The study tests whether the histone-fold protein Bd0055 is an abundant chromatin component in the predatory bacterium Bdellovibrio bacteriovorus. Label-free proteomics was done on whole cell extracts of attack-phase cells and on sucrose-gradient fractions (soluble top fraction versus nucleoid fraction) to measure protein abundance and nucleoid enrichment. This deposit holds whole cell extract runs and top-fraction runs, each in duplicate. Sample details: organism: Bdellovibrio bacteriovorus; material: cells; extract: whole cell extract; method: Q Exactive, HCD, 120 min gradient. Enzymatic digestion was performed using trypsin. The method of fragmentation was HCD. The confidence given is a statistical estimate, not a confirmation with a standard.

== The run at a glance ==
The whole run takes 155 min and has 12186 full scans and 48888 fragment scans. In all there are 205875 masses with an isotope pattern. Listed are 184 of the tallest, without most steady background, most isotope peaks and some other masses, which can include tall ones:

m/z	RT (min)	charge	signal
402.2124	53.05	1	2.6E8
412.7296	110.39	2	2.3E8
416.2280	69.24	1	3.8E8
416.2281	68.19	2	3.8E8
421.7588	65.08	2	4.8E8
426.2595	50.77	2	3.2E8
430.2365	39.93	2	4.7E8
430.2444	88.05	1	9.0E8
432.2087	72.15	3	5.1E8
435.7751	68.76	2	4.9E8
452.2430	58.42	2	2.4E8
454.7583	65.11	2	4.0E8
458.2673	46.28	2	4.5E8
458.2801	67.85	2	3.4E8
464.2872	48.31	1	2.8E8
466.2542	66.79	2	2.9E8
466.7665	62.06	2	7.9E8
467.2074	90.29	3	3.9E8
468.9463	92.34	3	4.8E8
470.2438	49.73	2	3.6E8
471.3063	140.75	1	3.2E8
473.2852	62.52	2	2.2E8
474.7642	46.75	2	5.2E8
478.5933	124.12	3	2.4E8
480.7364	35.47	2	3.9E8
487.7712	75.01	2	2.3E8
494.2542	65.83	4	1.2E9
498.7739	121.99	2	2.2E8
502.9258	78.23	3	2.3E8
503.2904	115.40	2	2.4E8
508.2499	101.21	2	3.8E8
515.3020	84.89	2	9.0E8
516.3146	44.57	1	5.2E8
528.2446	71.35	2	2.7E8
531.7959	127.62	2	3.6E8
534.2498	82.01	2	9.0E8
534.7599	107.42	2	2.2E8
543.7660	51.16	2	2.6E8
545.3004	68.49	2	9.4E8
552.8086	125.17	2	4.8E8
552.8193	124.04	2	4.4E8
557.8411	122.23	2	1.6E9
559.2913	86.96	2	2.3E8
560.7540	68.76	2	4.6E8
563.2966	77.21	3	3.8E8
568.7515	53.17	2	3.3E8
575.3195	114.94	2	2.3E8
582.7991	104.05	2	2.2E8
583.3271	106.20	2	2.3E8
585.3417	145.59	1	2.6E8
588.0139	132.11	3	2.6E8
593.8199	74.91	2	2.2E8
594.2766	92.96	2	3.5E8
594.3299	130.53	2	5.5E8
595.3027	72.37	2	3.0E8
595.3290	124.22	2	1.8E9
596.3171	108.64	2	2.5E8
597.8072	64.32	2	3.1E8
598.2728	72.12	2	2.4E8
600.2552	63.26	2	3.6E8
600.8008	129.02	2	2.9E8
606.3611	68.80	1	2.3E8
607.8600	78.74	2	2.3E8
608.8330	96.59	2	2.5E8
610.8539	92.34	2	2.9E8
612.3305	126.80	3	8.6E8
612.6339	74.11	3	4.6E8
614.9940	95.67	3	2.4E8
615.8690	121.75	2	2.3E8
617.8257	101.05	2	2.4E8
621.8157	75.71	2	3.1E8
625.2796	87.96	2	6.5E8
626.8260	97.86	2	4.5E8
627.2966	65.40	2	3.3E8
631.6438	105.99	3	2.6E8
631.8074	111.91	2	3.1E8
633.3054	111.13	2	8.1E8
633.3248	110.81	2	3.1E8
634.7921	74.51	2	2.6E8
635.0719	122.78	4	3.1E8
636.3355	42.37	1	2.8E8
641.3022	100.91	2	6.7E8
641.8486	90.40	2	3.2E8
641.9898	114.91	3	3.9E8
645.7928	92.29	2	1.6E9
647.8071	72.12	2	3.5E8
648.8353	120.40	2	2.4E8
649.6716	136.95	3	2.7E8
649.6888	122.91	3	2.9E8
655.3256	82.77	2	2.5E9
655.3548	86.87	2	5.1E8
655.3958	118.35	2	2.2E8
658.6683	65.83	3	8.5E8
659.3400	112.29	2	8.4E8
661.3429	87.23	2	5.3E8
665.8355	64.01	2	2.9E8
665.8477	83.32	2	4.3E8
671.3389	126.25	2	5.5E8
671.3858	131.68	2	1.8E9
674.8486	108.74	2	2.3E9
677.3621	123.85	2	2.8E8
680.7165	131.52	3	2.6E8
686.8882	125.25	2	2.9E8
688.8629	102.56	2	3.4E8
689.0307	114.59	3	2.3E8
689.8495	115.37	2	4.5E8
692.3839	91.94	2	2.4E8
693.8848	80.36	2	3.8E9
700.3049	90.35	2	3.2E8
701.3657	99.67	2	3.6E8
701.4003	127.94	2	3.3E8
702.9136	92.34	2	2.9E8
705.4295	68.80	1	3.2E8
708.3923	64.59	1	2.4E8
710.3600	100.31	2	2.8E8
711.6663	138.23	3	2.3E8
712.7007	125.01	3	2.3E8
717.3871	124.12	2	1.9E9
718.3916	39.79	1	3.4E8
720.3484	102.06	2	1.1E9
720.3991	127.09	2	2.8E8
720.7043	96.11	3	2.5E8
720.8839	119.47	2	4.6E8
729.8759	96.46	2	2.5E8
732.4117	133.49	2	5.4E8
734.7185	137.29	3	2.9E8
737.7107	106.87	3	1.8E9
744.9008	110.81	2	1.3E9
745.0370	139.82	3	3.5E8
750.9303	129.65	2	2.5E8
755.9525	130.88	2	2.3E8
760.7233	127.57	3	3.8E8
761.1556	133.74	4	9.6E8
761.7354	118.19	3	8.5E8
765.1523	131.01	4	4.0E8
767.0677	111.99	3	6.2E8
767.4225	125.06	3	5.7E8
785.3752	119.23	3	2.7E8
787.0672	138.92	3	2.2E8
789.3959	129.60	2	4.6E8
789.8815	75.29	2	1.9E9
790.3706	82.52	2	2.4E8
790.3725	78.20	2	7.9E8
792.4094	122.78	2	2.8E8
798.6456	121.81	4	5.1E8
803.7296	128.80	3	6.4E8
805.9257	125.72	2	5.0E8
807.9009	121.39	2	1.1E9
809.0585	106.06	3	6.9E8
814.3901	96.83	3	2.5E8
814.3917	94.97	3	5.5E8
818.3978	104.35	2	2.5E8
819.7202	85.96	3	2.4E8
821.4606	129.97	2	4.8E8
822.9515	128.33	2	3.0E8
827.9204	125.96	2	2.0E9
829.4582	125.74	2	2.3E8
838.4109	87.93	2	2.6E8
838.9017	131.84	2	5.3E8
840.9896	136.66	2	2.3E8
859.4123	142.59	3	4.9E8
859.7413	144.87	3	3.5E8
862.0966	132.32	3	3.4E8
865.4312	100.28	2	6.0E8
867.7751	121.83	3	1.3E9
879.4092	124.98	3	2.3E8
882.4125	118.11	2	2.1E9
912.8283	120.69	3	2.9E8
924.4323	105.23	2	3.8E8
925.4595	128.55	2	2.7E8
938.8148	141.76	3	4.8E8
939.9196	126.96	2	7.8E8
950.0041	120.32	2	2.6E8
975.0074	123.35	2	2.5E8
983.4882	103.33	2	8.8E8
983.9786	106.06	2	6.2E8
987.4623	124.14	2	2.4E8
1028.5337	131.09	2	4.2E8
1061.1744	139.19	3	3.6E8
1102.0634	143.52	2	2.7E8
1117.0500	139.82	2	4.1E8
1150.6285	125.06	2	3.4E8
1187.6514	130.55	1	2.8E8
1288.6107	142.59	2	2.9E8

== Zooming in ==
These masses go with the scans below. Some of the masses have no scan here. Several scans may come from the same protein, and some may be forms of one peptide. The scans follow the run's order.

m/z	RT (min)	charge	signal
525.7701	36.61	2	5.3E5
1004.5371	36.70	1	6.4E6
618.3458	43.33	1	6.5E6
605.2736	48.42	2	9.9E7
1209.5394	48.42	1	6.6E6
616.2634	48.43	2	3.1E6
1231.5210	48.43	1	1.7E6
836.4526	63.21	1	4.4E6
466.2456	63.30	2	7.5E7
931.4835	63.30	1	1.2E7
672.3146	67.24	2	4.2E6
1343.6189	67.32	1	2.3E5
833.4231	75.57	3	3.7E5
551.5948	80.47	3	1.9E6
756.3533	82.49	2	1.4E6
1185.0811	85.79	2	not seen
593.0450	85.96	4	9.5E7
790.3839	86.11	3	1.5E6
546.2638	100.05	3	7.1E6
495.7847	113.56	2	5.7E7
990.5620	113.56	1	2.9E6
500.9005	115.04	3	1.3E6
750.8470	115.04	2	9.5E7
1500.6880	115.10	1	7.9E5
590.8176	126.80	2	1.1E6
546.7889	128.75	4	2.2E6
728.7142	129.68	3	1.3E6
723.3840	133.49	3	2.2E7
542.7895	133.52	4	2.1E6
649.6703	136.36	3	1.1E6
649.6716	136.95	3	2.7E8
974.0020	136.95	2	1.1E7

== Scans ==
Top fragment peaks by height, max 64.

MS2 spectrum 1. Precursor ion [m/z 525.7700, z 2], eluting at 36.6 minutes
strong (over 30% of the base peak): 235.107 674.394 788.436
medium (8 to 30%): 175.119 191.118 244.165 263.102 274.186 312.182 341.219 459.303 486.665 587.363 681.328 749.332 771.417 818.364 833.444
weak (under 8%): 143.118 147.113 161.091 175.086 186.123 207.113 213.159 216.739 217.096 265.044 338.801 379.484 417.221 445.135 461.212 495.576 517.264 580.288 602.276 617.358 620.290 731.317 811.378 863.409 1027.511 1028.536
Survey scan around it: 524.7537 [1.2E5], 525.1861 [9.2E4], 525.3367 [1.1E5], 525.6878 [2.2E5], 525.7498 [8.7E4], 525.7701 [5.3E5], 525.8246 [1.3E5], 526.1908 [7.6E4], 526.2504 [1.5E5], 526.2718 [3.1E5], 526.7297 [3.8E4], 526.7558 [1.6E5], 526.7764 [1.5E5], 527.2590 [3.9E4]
Rank 1: DFNSQK[Carbamidomethyl]VR (confidence 90%)
From: Serine protein kinase (prkA, Q6MR70)
Explained peaks: {"y1": 175.119, "a2": 235.107, "b2": 263.102, "y2": 274.186, "y3": 459.303, "y4": 587.363, "y5": 674.394, "y6-NH3": 771.417, "y6": 788.436}

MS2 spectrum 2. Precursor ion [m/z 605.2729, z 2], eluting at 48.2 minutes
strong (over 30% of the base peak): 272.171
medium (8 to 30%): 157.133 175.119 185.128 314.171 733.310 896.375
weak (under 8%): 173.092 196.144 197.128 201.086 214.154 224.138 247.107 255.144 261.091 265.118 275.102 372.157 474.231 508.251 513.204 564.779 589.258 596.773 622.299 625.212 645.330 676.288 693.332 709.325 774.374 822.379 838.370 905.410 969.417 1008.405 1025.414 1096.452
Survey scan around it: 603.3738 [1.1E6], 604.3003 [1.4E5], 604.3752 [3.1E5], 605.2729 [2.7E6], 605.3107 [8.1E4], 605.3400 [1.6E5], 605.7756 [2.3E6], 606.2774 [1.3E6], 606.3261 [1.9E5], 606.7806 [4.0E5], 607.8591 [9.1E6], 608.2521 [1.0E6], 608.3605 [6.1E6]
Rank 1: IAEYGSDSDPR (confidence 99%)
From: Serine protein kinase (prkA, Q6MR70)
Explained peaks: {"a2": 157.133, "internal AE-CO": 173.092, "y1": 175.119, "b2": 185.128, "internal AE": 201.086, "y2-NH3": 255.144, "y2": 272.171, "b3": 314.171, "y4": 474.231, "y5": 589.258, "y6": 676.288, "y7": 733.310, "y8": 896.375, "y9": 1025.414, "y10": 1096.452}

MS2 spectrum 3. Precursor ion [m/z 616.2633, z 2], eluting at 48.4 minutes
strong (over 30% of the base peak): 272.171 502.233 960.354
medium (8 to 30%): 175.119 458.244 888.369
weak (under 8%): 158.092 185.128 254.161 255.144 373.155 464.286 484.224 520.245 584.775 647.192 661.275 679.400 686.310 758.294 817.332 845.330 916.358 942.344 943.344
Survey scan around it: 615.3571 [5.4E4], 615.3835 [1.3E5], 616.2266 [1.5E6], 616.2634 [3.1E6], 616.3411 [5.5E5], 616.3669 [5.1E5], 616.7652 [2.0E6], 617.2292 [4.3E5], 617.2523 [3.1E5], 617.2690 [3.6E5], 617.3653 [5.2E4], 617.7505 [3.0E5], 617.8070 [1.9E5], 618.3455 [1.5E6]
Against scan 2, this peptide measures about 21.98 Da heavier. Recurring here: scan 2's b2, y1 and y2.
Rank 1: IAEYGSDSDPR plus a sodium ion in place of a proton (+21.982 Da), site not determined (confidence 90%)
From: Serine protein kinase (prkA, Q6MR70)
Explained peaks: {"y1-NH3": 158.092, "y1": 175.119, "b2": 185.128, "y2-H2O": 254.161, "y2-NH3": 255.144, "y2": 272.171, "b7": 758.294, "a8": 817.332, "b8": 845.330, "b9-H2O": 942.344, "b9-H2O M+1": 943.344, "b9": 960.354}

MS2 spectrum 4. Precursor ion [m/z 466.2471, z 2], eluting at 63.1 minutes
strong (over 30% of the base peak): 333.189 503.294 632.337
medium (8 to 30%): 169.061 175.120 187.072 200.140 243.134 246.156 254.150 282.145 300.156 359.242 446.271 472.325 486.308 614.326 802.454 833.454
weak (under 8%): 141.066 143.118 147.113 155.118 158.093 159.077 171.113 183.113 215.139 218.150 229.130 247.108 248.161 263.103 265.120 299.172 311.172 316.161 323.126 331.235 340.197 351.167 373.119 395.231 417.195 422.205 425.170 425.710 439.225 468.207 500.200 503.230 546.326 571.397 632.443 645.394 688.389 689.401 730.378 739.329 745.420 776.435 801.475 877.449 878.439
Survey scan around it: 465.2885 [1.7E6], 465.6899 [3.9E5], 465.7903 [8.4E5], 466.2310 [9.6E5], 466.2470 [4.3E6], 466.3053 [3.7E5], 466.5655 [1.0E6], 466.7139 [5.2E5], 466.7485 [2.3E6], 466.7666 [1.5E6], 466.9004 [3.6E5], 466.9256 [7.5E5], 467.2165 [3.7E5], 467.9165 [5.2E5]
Rank 1: EGLEGISAR (confidence 99%)
From: Serine protein kinase (prkA, Q6MR70)
Explained peaks: {"internal GL-CO": 143.118, "y1-NH3": 158.093, "a2": 159.077, "b2-H2O": 169.061, "internal GL": 171.113, "y1": 175.120, "b2": 187.072, "internal LE-CO": 215.139, "y2-NH3": 229.130, "internal LE": 243.134, "y2": 246.156, "b3-H2O": 282.145, "b3": 300.156, "y3-NH3": 316.161, "y3": 333.189, "y4": 446.271, "b5-H2O": 468.207, "y5": 503.294, "y6-H2O": 614.326, "y6": 632.337, "y7": 745.420}

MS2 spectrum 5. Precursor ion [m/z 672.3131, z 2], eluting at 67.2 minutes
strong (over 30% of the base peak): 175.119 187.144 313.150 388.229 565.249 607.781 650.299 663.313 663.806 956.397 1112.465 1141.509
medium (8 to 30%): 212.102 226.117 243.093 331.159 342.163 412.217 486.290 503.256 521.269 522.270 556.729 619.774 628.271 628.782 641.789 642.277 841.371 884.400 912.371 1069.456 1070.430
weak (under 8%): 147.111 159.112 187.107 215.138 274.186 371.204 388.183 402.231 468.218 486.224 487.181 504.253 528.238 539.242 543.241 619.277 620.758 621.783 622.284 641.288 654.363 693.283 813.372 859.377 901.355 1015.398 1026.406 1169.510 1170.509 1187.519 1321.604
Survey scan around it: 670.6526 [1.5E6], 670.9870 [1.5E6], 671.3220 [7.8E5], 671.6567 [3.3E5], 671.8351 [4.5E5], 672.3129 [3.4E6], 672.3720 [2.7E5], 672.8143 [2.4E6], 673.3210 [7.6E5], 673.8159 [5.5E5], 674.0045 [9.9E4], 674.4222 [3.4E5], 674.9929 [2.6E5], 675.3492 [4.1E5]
Rank 1: TLPNYTEDNVR plus a sodium ion in place of a proton (+21.982 Da), site not determined (confidence 90%)
From: Serine protein kinase (prkA, Q6MR70)
Explained peaks: {"y1": 175.119, "a2": 187.144, "internal PN": 212.102, "b2": 215.138, "y2": 274.186, "y3-NH3": 371.204, "y3": 388.229, "y4-NH3": 486.224, "y4": 503.256, "y9-NH3^2+": 556.729, "y9^2+": 565.249, "y10^2+": 621.783, "y10^2+ M+1": 622.284, "p-H2O^2+": 663.313, "p-NH3^2+": 663.806, "a7": 813.372, "b7": 841.371, "y7-NH3": 901.355, "b8": 956.397, "y8-NH3": 1015.398, "b9": 1070.430, "y9-NH3": 1112.465, "a10": 1141.509, "b10": 1169.510, "b10 M+1": 1170.509}

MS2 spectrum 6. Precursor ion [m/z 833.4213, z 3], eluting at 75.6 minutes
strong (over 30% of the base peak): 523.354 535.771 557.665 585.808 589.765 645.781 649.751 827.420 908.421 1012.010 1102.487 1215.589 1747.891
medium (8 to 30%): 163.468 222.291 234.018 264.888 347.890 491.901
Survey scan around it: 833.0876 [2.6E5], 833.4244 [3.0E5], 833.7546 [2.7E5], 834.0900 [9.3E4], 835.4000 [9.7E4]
Rank 1: KFAQTHIDEVIIGHTNEPEYR isolated at M+1 (confidence 90%)
From: Serine protein kinase (prkA, Q6MR70)
Explained peaks: {"b9^2+": 535.771, "p-NH3^3+": 827.420, "y7": 908.421, "y17^2+": 1012.010, "y10": 1215.589}

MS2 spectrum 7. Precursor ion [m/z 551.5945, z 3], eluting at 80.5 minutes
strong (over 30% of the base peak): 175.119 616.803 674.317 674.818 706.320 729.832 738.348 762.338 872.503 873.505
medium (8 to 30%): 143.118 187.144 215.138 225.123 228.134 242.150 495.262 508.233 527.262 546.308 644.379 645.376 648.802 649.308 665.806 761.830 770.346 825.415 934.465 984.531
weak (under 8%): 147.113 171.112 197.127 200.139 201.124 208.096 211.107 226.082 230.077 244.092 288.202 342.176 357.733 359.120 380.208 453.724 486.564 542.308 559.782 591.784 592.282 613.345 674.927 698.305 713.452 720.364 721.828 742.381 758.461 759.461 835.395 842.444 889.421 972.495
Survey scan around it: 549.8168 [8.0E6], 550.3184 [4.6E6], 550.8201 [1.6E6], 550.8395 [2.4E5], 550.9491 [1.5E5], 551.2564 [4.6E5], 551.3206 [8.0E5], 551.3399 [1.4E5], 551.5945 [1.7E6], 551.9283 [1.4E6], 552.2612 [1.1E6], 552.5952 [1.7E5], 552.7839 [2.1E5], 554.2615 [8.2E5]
Rank 1: LQDNEFM[Oxidation]EALRDR (confidence 99%)
From: Serine protein kinase (prkA, Q6MR70)
Explained peaks: {"y1": 175.119, "b2-NH3": 225.123, "b2": 242.150, "internal DNE": 359.120, "y6^2+": 380.208, "y7^2+": 453.724, "y8-CH4SO^2+": 495.262, "y8^2+": 527.262, "y4-NH3": 542.308, "y9-CH4SO^2+": 559.782, "y9^2+": 591.784, "y9^2+ M+1": 592.282, "y5-NH3": 613.345, "y10-CH4SO^2+": 616.803, "y10^2+": 648.802, "y10^2+ M+1": 649.308, "y11-CH4SO^2+": 674.317, "y11-CH4SO^2+ M+1": 674.818, "y11^2+": 706.320, "y12-CH4SO^2+": 738.348, "y6-NH3": 742.381, "y12-NH3^2+": 761.830, "y12-NH3^2+ M+1": 762.338, "y12^2+": 770.346, "y7-CH4SO": 842.444, "y7-NH3": 889.421}

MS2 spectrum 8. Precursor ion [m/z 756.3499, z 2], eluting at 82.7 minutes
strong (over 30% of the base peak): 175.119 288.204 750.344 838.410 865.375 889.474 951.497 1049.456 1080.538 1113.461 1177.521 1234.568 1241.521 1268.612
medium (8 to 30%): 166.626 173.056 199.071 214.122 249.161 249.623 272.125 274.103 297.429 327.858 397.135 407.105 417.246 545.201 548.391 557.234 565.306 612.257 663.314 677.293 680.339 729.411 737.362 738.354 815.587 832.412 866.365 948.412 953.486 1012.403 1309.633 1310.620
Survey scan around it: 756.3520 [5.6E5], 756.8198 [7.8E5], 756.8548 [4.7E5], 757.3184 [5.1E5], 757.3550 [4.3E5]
Rank 1: QDSTELTGDINYR (confidence 99%)
From: Serine protein kinase (prkA, Q6MR70)
Explained peaks: {"y1": 175.119, "internal TGD": 274.103, "y4": 565.306, "y5-NH3": 663.314, "y5": 680.339, "y6": 737.362, "y7": 838.410, "y8": 951.497, "y9": 1080.538, "y11": 1268.612}

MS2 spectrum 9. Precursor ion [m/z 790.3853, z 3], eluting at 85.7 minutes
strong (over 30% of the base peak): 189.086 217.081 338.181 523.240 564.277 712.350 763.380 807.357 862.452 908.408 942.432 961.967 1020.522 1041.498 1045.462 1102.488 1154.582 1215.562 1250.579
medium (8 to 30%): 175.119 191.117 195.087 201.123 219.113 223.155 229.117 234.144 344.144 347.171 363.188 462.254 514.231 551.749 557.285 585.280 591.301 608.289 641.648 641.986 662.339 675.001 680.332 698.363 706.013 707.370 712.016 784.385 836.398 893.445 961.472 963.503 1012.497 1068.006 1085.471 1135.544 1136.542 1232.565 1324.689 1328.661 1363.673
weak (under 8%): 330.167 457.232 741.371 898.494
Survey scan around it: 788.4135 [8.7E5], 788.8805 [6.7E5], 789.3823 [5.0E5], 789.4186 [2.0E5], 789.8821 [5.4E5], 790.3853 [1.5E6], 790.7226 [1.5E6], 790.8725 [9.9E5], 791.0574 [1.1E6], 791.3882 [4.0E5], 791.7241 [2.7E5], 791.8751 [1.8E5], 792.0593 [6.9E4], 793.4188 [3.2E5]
Rank 1: FAQTHIDEVIIGHTNEPEYR (confidence 99%)
From: Serine protein kinase (prkA, Q6MR70)
Explained peaks: {"y1": 175.119, "a2": 191.117, "internal GH": 195.087, "internal ID-CO": 201.123, "b2": 219.113, "internal ID": 229.117, "y2": 338.181, "internal DEV": 344.144, "b3": 347.171, "internal IDEV": 457.232, "y8-H2O^2+": 514.231, "y8^2+": 523.240, "y9^2+": 551.749, "a5": 557.285, "y4": 564.277, "b5": 585.280, "y10^2+": 608.289, "y17^3+": 675.001, "b6": 698.363, "p-H2O^3+": 784.385, "y6": 807.357, "y14^2+": 836.398, "y7": 908.408, "b8": 942.432, "y16^2+": 961.472, "y16^2+ M+1": 961.967, "b9": 1041.498, "y8": 1045.462, "y9-NH3": 1085.471, "y9": 1102.488, "b10": 1154.582, "y10": 1215.562, "b12": 1324.689, "y11": 1328.661}

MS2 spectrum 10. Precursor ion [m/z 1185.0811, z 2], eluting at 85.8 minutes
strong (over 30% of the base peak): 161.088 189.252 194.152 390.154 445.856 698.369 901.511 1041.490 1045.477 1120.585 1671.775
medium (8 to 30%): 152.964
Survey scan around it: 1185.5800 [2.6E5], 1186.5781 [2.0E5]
Same neutral mass as scan 9, at another charge and at about the same time. Shared peaks include that scan's b6, b9 and y8.
Rank 1: FAQTHIDEVIIGHTNEPEYR (confidence 60%)
From: Serine protein kinase (prkA, Q6MR70), if the peptide is right
Explained peaks: {"b6": 698.369, "b9": 1041.490, "y8": 1045.477, "y14": 1671.775}

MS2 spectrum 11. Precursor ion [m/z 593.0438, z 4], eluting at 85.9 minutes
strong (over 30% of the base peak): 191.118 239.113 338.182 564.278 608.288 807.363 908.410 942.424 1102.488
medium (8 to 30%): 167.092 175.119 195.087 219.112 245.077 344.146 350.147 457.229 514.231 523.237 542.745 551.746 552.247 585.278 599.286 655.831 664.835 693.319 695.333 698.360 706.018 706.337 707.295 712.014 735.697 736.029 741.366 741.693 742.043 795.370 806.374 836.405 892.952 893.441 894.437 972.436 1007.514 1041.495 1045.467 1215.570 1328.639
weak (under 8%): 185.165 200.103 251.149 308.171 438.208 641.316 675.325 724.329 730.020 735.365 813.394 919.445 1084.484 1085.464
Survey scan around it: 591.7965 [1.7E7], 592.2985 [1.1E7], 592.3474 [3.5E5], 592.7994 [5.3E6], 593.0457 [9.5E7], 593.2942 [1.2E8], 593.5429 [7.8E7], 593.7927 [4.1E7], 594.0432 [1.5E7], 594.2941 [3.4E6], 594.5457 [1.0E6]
The same neutral mass as scan 9, at another charge and at about the same time. Recurring here: that scan's y8, y8^2+, y9, y9^2+, y10, y10^2+, y11 and y14^2+.
Rank 1: FAQTHIDEVIIGHTNEPEYR (confidence 99%)
From: Serine protein kinase (prkA, Q6MR70)
Explained peaks: {"internal GH-CO": 167.092, "y1": 175.119, "a2": 191.118, "internal GH": 195.087, "internal AQ": 200.103, "b2": 219.112, "internal TH": 239.113, "internal DE": 245.077, "internal HI": 251.149, "internal IGH": 308.171, "y2": 338.182, "internal DEV": 344.146, "internal AQTH": 438.208, "internal IDEV": 457.229, "y8-H2O^2+": 514.231, "y8^2+": 523.237, "y9-H2O^2+": 542.745, "y9^2+": 551.746, "y9^2+ M+1": 552.247, "y4": 564.278, "b5": 585.278, "y10-H2O^2+": 599.286, "y10^2+": 608.288, "y16^3+": 641.316, "y11-H2O^2+": 655.831, "y11^2+": 664.835, "y5": 693.319, "b6": 698.360, "y19^3+": 741.366, "b7-H2O": 795.370, "y6": 807.363, "b7": 813.394, "y14^2+": 836.405, "y15^2+": 892.952, "b16-H2O^2+": 894.437, "y7": 908.410, "b8": 942.424, "b9": 1041.495, "y8": 1045.467, "y9-H2O": 1084.484, "y9-NH3": 1085.464, "y9": 1102.488, "y10": 1215.570, "y11": 1328.639}

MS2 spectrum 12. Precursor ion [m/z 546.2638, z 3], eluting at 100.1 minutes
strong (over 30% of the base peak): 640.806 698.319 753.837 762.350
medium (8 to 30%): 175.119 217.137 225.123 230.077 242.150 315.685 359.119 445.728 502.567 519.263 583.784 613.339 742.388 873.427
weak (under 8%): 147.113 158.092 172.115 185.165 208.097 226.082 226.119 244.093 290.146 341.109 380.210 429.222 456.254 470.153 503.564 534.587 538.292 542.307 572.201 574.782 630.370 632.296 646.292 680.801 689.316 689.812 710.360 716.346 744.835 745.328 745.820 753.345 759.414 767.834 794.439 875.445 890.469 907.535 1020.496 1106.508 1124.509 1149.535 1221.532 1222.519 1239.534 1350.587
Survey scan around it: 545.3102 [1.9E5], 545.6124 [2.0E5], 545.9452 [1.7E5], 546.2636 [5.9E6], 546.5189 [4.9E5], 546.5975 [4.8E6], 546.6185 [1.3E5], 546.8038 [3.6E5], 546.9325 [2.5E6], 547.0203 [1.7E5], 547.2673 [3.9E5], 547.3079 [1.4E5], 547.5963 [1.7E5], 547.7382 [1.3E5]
Relative to scan 7, the neutral mass is about 15.99 Da lighter. The peaks in common include that scan's b2, y1 and y6^2+. Shifted by that mass, divided by the ion's charge: scan 7's y7^2+ to 445.728, y8^2+ to 519.263, y9^2+ to 583.784, y10^2+ to 640.806, y11^2+ to 698.319.
Rank 1: LQDNEFMEALRDR (confidence 99%)
From: Serine protein kinase (prkA, Q6MR70)
Explained peaks: {"y1-NH3": 158.092, "y1": 175.119, "b2-NH3": 225.123, "internal DN": 230.077, "b2": 242.150, "internal QD": 244.093, "y2": 290.146, "y5^2+": 315.685, "internal DNE-H2O": 341.109, "internal DNE": 359.119, "y6^2+": 380.210, "y3-NH3": 429.222, "y7^2+": 445.728, "internal ALRD": 456.254, "y8^2+": 519.263, "y4-NH3": 542.307, "y9-H2O^2+": 574.782, "y9^2+": 583.784, "y5-NH3": 613.339, "y5": 630.370, "y10-NH3^2+": 632.296, "y10^2+": 640.806, "y11-H2O^2+": 689.316, "y11-NH3^2+": 689.812, "y11^2+": 698.319, "y6-NH3": 742.388, "y12-H2O^2+": 753.345, "y12-NH3^2+": 753.837, "y6": 759.414, "y12^2+": 762.350, "y7-NH3": 873.427, "y8-NH3": 1020.496, "y9-NH3": 1149.535}

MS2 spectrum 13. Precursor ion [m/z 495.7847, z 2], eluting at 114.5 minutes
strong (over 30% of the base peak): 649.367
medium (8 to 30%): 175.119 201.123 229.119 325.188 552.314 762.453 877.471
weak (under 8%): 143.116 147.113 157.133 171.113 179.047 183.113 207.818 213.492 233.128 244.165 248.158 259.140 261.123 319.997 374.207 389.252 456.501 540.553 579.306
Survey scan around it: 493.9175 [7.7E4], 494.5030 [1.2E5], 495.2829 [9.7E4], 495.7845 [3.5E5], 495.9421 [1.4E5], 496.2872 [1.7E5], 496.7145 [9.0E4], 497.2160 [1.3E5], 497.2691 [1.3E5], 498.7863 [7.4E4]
Rank 1: IDIPYITR (confidence 99%)
From: Serine protein kinase (prkA, Q6MR70)
Explained peaks: {"y1": 175.119, "a2": 201.123, "b2": 229.119, "internal PY-CO": 233.128, "y2-NH3": 259.140, "internal PY": 261.123, "y5^2+": 325.188, "internal IPY": 374.207, "y3": 389.252, "y4": 552.314, "y5": 649.367, "y6": 762.453, "y7": 877.471}

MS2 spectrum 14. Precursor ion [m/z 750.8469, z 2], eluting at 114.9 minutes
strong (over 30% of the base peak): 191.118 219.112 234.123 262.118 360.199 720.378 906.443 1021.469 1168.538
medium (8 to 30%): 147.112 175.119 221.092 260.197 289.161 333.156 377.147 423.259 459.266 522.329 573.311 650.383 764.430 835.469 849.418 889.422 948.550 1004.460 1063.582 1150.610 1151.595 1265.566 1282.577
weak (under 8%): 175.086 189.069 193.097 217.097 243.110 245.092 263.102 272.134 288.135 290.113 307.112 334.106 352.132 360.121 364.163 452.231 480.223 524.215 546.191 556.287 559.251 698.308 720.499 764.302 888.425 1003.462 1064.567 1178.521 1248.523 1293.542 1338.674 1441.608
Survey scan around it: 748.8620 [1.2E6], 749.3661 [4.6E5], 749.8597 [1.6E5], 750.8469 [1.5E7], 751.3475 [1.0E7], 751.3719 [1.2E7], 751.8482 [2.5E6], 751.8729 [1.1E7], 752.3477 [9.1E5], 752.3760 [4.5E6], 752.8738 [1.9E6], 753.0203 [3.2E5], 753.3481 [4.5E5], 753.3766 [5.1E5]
Rank 1: AFNFDGEFNVANR (confidence 99%)
From: Serine protein kinase (prkA, Q6MR70)
Explained peaks: {"y1": 175.119, "a2": 191.118, "b2": 219.112, "internal FN-CO": 234.123, "internal FN": 262.118, "internal FD": 263.102, "y2-NH3": 272.134, "y2": 289.161, "b3": 333.156, "y3": 360.199, "internal NFD": 377.147, "a4": 452.231, "y4": 459.266, "b4": 480.223, "internal FNFD": 524.215, "y5-NH3": 556.287, "y5": 573.311, "y6": 720.378, "y7": 849.418, "y8-H2O": 888.425, "y8-NH3": 889.422, "y8": 906.443, "y9-H2O": 1003.462, "y9": 1021.469, "y10": 1168.538, "y11": 1282.577}
Looks chimeric with: YGMSDLANGAVYIK, 2+, precursor 751.37. Ions: y1 147.112, b2 221.092, y2 260.197, b3 352.132, y3 423.259, y4 522.329, y6 650.383, y7 764.430, y8 835.469, y9 948.550, y10 1063.582, y11 1150.610, y13 1338.674

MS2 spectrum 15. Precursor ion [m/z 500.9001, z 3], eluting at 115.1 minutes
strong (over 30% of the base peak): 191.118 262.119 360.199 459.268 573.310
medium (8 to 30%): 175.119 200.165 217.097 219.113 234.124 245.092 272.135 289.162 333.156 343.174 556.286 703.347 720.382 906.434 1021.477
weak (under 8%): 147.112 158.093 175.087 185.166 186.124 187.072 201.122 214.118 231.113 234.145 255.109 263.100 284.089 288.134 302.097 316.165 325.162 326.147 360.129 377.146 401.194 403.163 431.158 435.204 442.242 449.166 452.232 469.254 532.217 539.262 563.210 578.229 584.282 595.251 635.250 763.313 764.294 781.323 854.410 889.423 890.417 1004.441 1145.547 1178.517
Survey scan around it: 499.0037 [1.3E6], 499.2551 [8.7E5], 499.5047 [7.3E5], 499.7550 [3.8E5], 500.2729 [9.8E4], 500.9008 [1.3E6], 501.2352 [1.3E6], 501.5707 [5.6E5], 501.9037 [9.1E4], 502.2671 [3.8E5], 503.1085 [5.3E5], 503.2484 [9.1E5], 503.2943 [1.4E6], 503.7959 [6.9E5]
Same neutral mass as scan 14, at another charge and at about the same time. Shared peaks include scan 14's b3, y1, y2, y3, y4, y5, y6 and y9.
Rank 1: AFNFDGEFNVANR (confidence 99%)
From: Serine protein kinase (prkA, Q6MR70)
Explained peaks: {"y1-NH3": 158.093, "y1": 175.119, "internal NV-CO": 186.124, "internal GE": 187.072, "a2": 191.118, "internal NV": 214.118, "b2": 219.113, "internal FN-CO": 234.124, "internal FN": 262.119, "internal FD": 263.100, "y2-NH3": 272.135, "internal DGE-H2O": 284.089, "y2": 289.162, "internal DGE": 302.097, "b3": 333.156, "y3-NH3": 343.174, "y3": 360.199, "internal NFD": 377.146, "y4-NH3": 442.242, "internal FDGE": 449.166, "y4": 459.268, "y5-NH3": 556.286, "y5": 573.310, "b5-NH3": 578.229, "b5": 595.251, "b6-NH3": 635.250, "y6-NH3": 703.347, "y6": 720.382, "b7-H2O": 763.313, "b7-NH3": 764.294, "b7": 781.323, "y8-NH3": 889.423, "y9-NH3": 1004.441, "y9": 1021.477}

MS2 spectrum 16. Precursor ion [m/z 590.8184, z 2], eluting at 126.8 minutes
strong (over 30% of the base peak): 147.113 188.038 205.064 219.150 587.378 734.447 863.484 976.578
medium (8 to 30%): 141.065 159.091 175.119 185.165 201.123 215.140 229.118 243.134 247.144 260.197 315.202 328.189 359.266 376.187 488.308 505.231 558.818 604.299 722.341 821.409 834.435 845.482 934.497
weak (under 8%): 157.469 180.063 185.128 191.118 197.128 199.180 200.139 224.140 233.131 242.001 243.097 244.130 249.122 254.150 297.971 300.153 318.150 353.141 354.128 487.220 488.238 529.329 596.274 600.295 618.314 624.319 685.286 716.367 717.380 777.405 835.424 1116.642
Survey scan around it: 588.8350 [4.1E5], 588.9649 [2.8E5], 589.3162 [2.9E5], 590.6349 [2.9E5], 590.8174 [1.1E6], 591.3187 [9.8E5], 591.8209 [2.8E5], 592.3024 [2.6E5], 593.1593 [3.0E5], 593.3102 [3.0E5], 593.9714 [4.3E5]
Rank 1: GM[Oxidation]IEFVEVLK (confidence 99%)
From: Serine protein kinase (prkA, Q6MR70)
Explained peaks: {"b2-CH4SO": 141.065, "y1": 147.113, "b2": 205.064, "b3-CH4SO": 254.150, "y2": 260.197, "b3": 318.150, "internal VEV": 328.189, "y3": 359.266, "internal EFV": 376.187, "y4": 488.308, "internal EFVE": 505.231, "p-CH4SO^2+": 558.818, "y5": 587.378, "y6": 734.447, "y7-H2O": 845.482, "y7": 863.484, "y8": 976.578}

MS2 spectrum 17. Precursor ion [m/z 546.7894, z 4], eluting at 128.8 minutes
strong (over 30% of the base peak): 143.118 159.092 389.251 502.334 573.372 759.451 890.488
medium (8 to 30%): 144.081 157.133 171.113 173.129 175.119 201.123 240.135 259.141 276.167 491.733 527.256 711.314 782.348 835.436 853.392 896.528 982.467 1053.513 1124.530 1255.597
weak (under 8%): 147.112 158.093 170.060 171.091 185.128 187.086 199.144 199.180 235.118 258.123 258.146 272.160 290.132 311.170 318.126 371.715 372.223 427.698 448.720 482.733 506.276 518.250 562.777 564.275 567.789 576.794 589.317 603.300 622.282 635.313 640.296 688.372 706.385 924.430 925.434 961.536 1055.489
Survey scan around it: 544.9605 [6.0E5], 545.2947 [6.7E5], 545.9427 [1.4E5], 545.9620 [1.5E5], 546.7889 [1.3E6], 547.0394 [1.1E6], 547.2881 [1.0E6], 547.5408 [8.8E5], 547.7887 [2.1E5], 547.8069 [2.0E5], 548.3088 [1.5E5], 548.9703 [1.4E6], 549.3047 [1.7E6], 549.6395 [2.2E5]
Rank 1: GLSIAPHTVEM[Oxidation]AAMWAILTR (confidence 50%); GISIAPHTVEM[Oxidation]AAMWAILTR (confidence 50%)
These differ only by I and L, which have the same mass.
From: Serine protein kinase (prkA, Q6MR70)
Explained peaks for the leading candidate: {"a2": 143.118, "internal IA-CO": 157.133, "y1-NH3": 158.093, "immonium W": 159.092, "b2": 171.113, "internal LS-CO": 173.129, "y1": 175.119, "internal IA": 185.128, "internal LS": 201.123, "internal PH": 235.118, "b3-H2O": 240.135, "internal WA": 258.123, "b3": 258.146, "y2-NH3": 259.141, "internal SIA": 272.160, "y2": 276.167, "internal MW-CO": 290.132, "internal MW": 318.126, "y6-NH3^2+": 371.715, "y3-NH3": 372.223, "y3": 389.251, "y4": 502.334, "internal PHTVE": 564.275, "b11-H2O^2+": 567.789, "y5": 573.372, "b11^2+": 576.794, "b12-H2O^2+": 603.300, "internal PHTVEM[Oxidation]": 711.314, "y6": 759.451, "y7": 890.488, "y8": 961.536}

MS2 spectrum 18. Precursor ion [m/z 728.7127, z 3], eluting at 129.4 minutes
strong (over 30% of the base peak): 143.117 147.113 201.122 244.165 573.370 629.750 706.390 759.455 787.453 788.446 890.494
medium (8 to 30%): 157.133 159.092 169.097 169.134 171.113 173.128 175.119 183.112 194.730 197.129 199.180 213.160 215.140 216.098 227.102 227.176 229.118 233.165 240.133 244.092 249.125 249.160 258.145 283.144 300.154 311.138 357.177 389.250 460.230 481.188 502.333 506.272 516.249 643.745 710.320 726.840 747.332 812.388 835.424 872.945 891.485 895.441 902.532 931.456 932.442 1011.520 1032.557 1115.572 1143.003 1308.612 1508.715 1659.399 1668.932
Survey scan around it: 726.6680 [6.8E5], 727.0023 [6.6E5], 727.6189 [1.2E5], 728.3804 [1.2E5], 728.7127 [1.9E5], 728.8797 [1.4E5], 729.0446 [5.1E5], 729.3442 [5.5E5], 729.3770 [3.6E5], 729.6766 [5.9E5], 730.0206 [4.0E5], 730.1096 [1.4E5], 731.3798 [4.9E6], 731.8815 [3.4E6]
Rank 1: GLSIAPHTVEM[Oxidation]AAMWAILTR (confidence 45%); GISIAPHTVEM[Oxidation]AAMWAILTR (confidence 45%)
These differ only by I and L, which have the same mass.
From: Serine protein kinase (prkA, Q6MR70)
Explained peaks for the leading candidate: {"a2": 143.117, "immonium W": 159.092, "b2": 171.113, "y1": 175.119, "b3-H2O": 240.133, "b3": 258.145, "y3": 389.250, "y4": 502.333, "y5": 573.370, "y6": 759.455, "y7": 890.494, "y9": 1032.557}

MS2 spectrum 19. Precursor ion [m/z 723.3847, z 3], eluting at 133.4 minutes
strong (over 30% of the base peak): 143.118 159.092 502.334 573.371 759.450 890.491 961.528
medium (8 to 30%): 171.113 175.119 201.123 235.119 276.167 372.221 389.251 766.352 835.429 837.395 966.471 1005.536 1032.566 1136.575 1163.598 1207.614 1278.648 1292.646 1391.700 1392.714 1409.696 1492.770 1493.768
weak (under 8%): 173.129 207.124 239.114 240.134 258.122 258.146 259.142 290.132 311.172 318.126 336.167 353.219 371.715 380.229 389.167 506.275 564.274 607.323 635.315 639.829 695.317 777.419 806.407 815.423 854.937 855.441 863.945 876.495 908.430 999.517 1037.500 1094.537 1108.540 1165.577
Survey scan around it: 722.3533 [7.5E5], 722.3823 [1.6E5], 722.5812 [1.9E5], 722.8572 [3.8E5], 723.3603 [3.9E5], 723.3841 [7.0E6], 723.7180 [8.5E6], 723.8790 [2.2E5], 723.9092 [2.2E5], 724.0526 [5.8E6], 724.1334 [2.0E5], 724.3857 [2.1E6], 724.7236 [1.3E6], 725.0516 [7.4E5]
Rank 1: GLSIAPHTVEMAAMWAILTR (confidence 50%); GISIAPHTVEMAAMWAILTR (confidence 50%)
These differ only by I and L, which have the same mass.
From: Serine protein kinase (prkA, Q6MR70)
Explained peaks for the leading candidate: {"a2": 143.118, "immonium W": 159.092, "b2": 171.113, "internal LS-CO": 173.129, "y1": 175.119, "internal LS": 201.123, "internal PH-CO": 207.124, "internal PH": 235.119, "internal HT": 239.114, "b3-H2O": 240.134, "internal WA": 258.122, "b3": 258.146, "y2-NH3": 259.142, "y2": 276.167, "internal MW-CO": 290.132, "internal MW": 318.126, "internal PHT": 336.167, "b4-H2O": 353.219, "y6-NH3^2+": 371.715, "y3-NH3": 372.221, "y6^2+": 380.229, "internal AMW": 389.167, "y3": 389.251, "y4": 502.334, "internal PHTVE": 564.274, "y5": 573.371, "b13^2+": 639.829, "internal PHTVEM": 695.317, "y6": 759.450, "b8": 777.419, "y14-H2O^2+": 806.407, "y15-H2O^2+": 854.937, "y15-H2O^2+ M+1": 855.441, "y15^2+": 863.945, "b9": 876.495, "y7": 890.491, "y8": 961.528, "y18^2+": 999.517, "b10": 1005.536, "y9": 1032.566, "b11": 1136.575, "y10": 1163.598, "b12": 1207.614, "b13": 1278.648, "y11": 1292.646, "b14": 1409.696, "y13": 1492.770, "y13 M+1": 1493.768}

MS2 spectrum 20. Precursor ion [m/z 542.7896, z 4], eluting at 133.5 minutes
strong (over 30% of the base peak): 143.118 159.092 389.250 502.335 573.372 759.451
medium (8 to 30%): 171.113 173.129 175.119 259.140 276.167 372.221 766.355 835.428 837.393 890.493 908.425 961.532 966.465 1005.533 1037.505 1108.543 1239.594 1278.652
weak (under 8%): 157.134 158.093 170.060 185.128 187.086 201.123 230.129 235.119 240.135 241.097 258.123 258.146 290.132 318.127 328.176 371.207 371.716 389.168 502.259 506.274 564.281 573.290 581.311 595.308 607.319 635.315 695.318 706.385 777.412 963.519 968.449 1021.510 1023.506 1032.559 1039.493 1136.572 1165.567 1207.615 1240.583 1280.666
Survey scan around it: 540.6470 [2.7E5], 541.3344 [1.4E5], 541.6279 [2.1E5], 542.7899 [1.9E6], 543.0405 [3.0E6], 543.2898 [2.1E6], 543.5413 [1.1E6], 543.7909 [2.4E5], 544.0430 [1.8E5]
Rank 1: GLSIAPHTVEMAAMWAILTR (confidence 50%); GISIAPHTVEMAAMWAILTR (confidence 50%)
These differ only by I and L, which have the same mass.
From: Serine protein kinase (prkA, Q6MR70)
Explained peaks for the leading candidate: {"a2": 143.118, "internal IA-CO": 157.134, "y1-NH3": 158.093, "immonium W": 159.092, "b2": 171.113, "internal LS-CO": 173.129, "y1": 175.119, "internal IA": 185.128, "internal LS": 201.123, "internal WA-CO": 230.129, "internal PH": 235.119, "b3-H2O": 240.135, "internal WA": 258.123, "b3": 258.146, "y2-NH3": 259.140, "y2": 276.167, "internal MW-CO": 290.132, "internal MW": 318.127, "internal WAI": 371.207, "y6-NH3^2+": 371.716, "y3-NH3": 372.221, "y3": 389.250, "y4": 502.335, "internal PHTVE": 564.281, "y5": 573.372, "b12-H2O^2+": 595.308, "internal PHTVEM": 695.318, "y6": 759.451, "y7": 890.493, "y8": 961.532, "b10": 1005.533, "y9": 1032.559, "b11": 1136.572, "b12": 1207.615, "b13": 1278.652}

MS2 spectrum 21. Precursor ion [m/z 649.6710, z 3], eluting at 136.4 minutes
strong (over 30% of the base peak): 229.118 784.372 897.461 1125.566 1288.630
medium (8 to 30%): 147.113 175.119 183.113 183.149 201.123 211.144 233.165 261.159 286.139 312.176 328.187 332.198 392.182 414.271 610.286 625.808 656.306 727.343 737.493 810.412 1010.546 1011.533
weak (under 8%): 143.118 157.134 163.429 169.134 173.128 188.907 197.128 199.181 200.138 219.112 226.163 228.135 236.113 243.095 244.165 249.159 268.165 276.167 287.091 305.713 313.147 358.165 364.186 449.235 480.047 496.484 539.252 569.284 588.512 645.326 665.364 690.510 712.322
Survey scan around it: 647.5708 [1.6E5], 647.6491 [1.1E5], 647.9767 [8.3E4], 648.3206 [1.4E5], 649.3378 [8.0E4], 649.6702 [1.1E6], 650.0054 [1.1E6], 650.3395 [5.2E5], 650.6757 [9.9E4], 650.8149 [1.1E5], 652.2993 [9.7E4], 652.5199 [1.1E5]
Rank 1: LDVAFLYDLLGASQEHR (confidence 99%)
From: Serine protein kinase (prkA, Q6MR70)
Explained peaks: {"y1": 175.119, "a2": 201.123, "internal AF": 219.112, "b2": 229.118, "internal FL-CO": 233.165, "internal FL": 261.159, "internal DVA": 286.139, "y2": 312.176, "b3": 328.187, "internal AFL": 332.198, "internal LYD": 392.182, "y8^2+": 449.235, "internal FLYD": 539.252, "y4": 569.284, "y5": 656.306, "y6": 727.343, "y7": 784.372, "y14^2+": 810.412, "y8": 897.461, "y9": 1010.546, "y10": 1125.566, "y11": 1288.630}

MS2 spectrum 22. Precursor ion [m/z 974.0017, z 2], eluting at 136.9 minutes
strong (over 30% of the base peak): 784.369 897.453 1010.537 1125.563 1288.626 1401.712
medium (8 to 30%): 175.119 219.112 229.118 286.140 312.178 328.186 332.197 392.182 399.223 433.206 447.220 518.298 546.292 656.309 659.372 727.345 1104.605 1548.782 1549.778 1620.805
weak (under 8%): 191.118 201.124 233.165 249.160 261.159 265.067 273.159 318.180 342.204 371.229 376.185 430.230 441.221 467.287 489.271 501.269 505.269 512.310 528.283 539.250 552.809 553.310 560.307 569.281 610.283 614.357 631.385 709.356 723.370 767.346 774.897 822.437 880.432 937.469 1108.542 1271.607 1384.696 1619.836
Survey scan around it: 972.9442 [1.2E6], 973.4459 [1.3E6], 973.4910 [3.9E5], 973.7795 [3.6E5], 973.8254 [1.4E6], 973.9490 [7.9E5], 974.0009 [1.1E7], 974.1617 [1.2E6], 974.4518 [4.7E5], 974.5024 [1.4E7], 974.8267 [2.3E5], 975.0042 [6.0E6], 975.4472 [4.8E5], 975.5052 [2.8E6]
The same neutral mass as scan 21, at another charge. The peaks in common include scan 21's y4, y5, y6, y7, y8, y9, y10 and y11.
Rank 1: LDVAFLYDLLGASQEHR (confidence 99%)
From: Serine protein kinase (prkA, Q6MR70)
Explained peaks: {"y1": 175.119, "internal AF-CO": 191.118, "a2": 201.124, "internal AF": 219.112, "b2": 229.118, "internal FL-CO": 233.165, "internal FL": 261.159, "internal DVA": 286.140, "y2": 312.178, "internal VAF": 318.180, "b3": 328.186, "internal AFL": 332.197, "internal DLL": 342.204, "a4": 371.229, "internal LYD": 392.182, "b4": 399.223, "internal DVAF": 433.206, "y3": 441.221, "internal LYDL": 505.269, "a5": 518.298, "b5-H2O": 528.283, "internal FLYD": 539.250, "b5": 546.292, "y4": 569.281, "a6": 631.385, "y5": 656.309, "b6": 659.372, "y6": 727.345, "y7-NH3": 767.346, "y13^2+": 774.897, "y7": 784.369, "b7": 822.437, "y8-NH3": 880.432, "y8": 897.453, "b8": 937.469, "y9": 1010.537, "y10-NH3": 1108.542, "y10": 1125.563, "y11-NH3": 1271.607, "y11": 1288.626, "y12-NH3": 1384.696, "y12": 1401.712, "y13": 1548.782, "y13 M+1": 1549.778}

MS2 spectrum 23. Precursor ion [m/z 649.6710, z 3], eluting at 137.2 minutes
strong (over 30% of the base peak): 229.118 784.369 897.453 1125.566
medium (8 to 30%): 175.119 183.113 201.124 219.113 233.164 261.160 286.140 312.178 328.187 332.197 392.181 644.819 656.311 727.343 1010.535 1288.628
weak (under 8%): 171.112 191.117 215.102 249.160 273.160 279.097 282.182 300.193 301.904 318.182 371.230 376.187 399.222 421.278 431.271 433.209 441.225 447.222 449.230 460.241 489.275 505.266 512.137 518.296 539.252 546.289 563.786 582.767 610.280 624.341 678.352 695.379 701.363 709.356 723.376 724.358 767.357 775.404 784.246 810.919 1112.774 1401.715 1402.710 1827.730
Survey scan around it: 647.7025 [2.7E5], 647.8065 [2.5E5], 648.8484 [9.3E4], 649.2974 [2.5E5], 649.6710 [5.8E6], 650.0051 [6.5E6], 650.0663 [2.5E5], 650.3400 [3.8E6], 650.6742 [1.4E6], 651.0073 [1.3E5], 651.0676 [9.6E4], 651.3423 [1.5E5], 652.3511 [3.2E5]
Same precursor as scan 21. Recurring here: that scan's y5, y6, y7, y8, y8^2+, y9, y10 and y11.
Rank 1: LDVAFLYDLLGASQEHR (confidence 99%)
From: Serine protein kinase (prkA, Q6MR70)
Explained peaks: {"internal VA": 171.112, "y1": 175.119, "internal AF-CO": 191.117, "a2": 201.124, "internal DV": 215.102, "internal AF": 219.113, "b2": 229.118, "internal FL-CO": 233.164, "internal FL": 261.160, "internal YD": 279.097, "internal DVA": 286.140, "a3": 300.193, "y2": 312.178, "internal VAF": 318.182, "b3": 328.187, "internal AFL": 332.197, "a4": 371.230, "internal LYD": 392.181, "b4": 399.222, "internal DVAF": 433.209, "y3": 441.225, "y8^2+": 449.230, "internal LYDL": 505.266, "a5": 518.296, "internal FLYD": 539.252, "b5": 546.289, "y11^2+": 644.819, "y5": 656.311, "y12^2+": 701.363, "y6": 727.343, "y7": 784.369, "y8": 897.453, "y9": 1010.535, "y10": 1125.566, "y11": 1288.628, "y12": 1401.715}

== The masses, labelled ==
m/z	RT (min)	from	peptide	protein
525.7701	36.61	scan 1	DFNSQK[Carbamidomethyl]VR	prkA
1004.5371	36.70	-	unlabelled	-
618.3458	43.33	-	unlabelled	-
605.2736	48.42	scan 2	IAEYGSDSDPR	prkA
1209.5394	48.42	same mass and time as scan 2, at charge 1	IAEYGSDSDPR	prkA
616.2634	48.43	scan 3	IAEYGSDSDPR + a sodium ion in place of a proton (+21.982 Da) (site open)	prkA
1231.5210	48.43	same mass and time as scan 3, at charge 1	IAEYGSDSDPR + a sodium ion in place of a proton (+21.982 Da) (site open)	prkA
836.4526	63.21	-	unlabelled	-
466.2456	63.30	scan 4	EGLEGISAR	prkA
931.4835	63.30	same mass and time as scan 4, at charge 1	EGLEGISAR	prkA
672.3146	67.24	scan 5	TLPNYTEDNVR with a sodium ion in place of a proton (+21.982 Da) (unlocalised)	prkA
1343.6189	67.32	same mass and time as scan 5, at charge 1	TLPNYTEDNVR plus a sodium ion in place of a proton (+21.982 Da), site not determined	prkA
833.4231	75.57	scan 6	KFAQTHIDEVIIGHTNEPEYR isolated at M+1	prkA
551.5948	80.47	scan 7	LQDNEFM[Oxidation]EALRDR	prkA
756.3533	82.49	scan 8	QDSTELTGDINYR	prkA
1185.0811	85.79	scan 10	FAQTHIDEVIIGHTNEPEYR (uncertain)	prkA, if the peptide is right
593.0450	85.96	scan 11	FAQTHIDEVIIGHTNEPEYR	prkA
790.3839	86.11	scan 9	FAQTHIDEVIIGHTNEPEYR	prkA
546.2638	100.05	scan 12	LQDNEFMEALRDR	prkA
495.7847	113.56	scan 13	IDIPYITR	prkA
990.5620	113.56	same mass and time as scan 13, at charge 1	IDIPYITR	prkA
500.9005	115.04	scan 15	AFNFDGEFNVANR	prkA
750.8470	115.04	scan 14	AFNFDGEFNVANR	prkA
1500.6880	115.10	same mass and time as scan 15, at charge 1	AFNFDGEFNVANR	prkA
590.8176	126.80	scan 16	GM[Oxidation]IEFVEVLK	prkA
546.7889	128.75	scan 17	GLSIAPHTVEM[Oxidation]AAMWAILTR (I or L uncertain)	prkA
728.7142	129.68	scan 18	GLSIAPHTVEM[Oxidation]AAMWAILTR (I or L uncertain)	prkA
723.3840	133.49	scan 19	GLSIAPHTVEMAAMWAILTR (I or L uncertain)	prkA
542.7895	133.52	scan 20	GLSIAPHTVEMAAMWAILTR (I or L uncertain)	prkA
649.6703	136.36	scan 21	LDVAFLYDLLGASQEHR	prkA
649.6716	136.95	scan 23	LDVAFLYDLLGASQEHR	prkA
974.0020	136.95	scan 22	LDVAFLYDLLGASQEHR	prkA

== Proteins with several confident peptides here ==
- Scans 1, 2, 3, 4, 5, 6, 7, 8, 9, 11, 12, 13, 14, 15, 16, 17, 18, 19, 20, 21, 22 and 23: 13 peptides of Serine protein kinase (prkA, Q6MR70). These scans cover residues 261-273, 275-325, 330-350, 352-364, 368-375, 386-413, 435-445 and 454-462 of its 691 residues. Scan 10 may belong here too.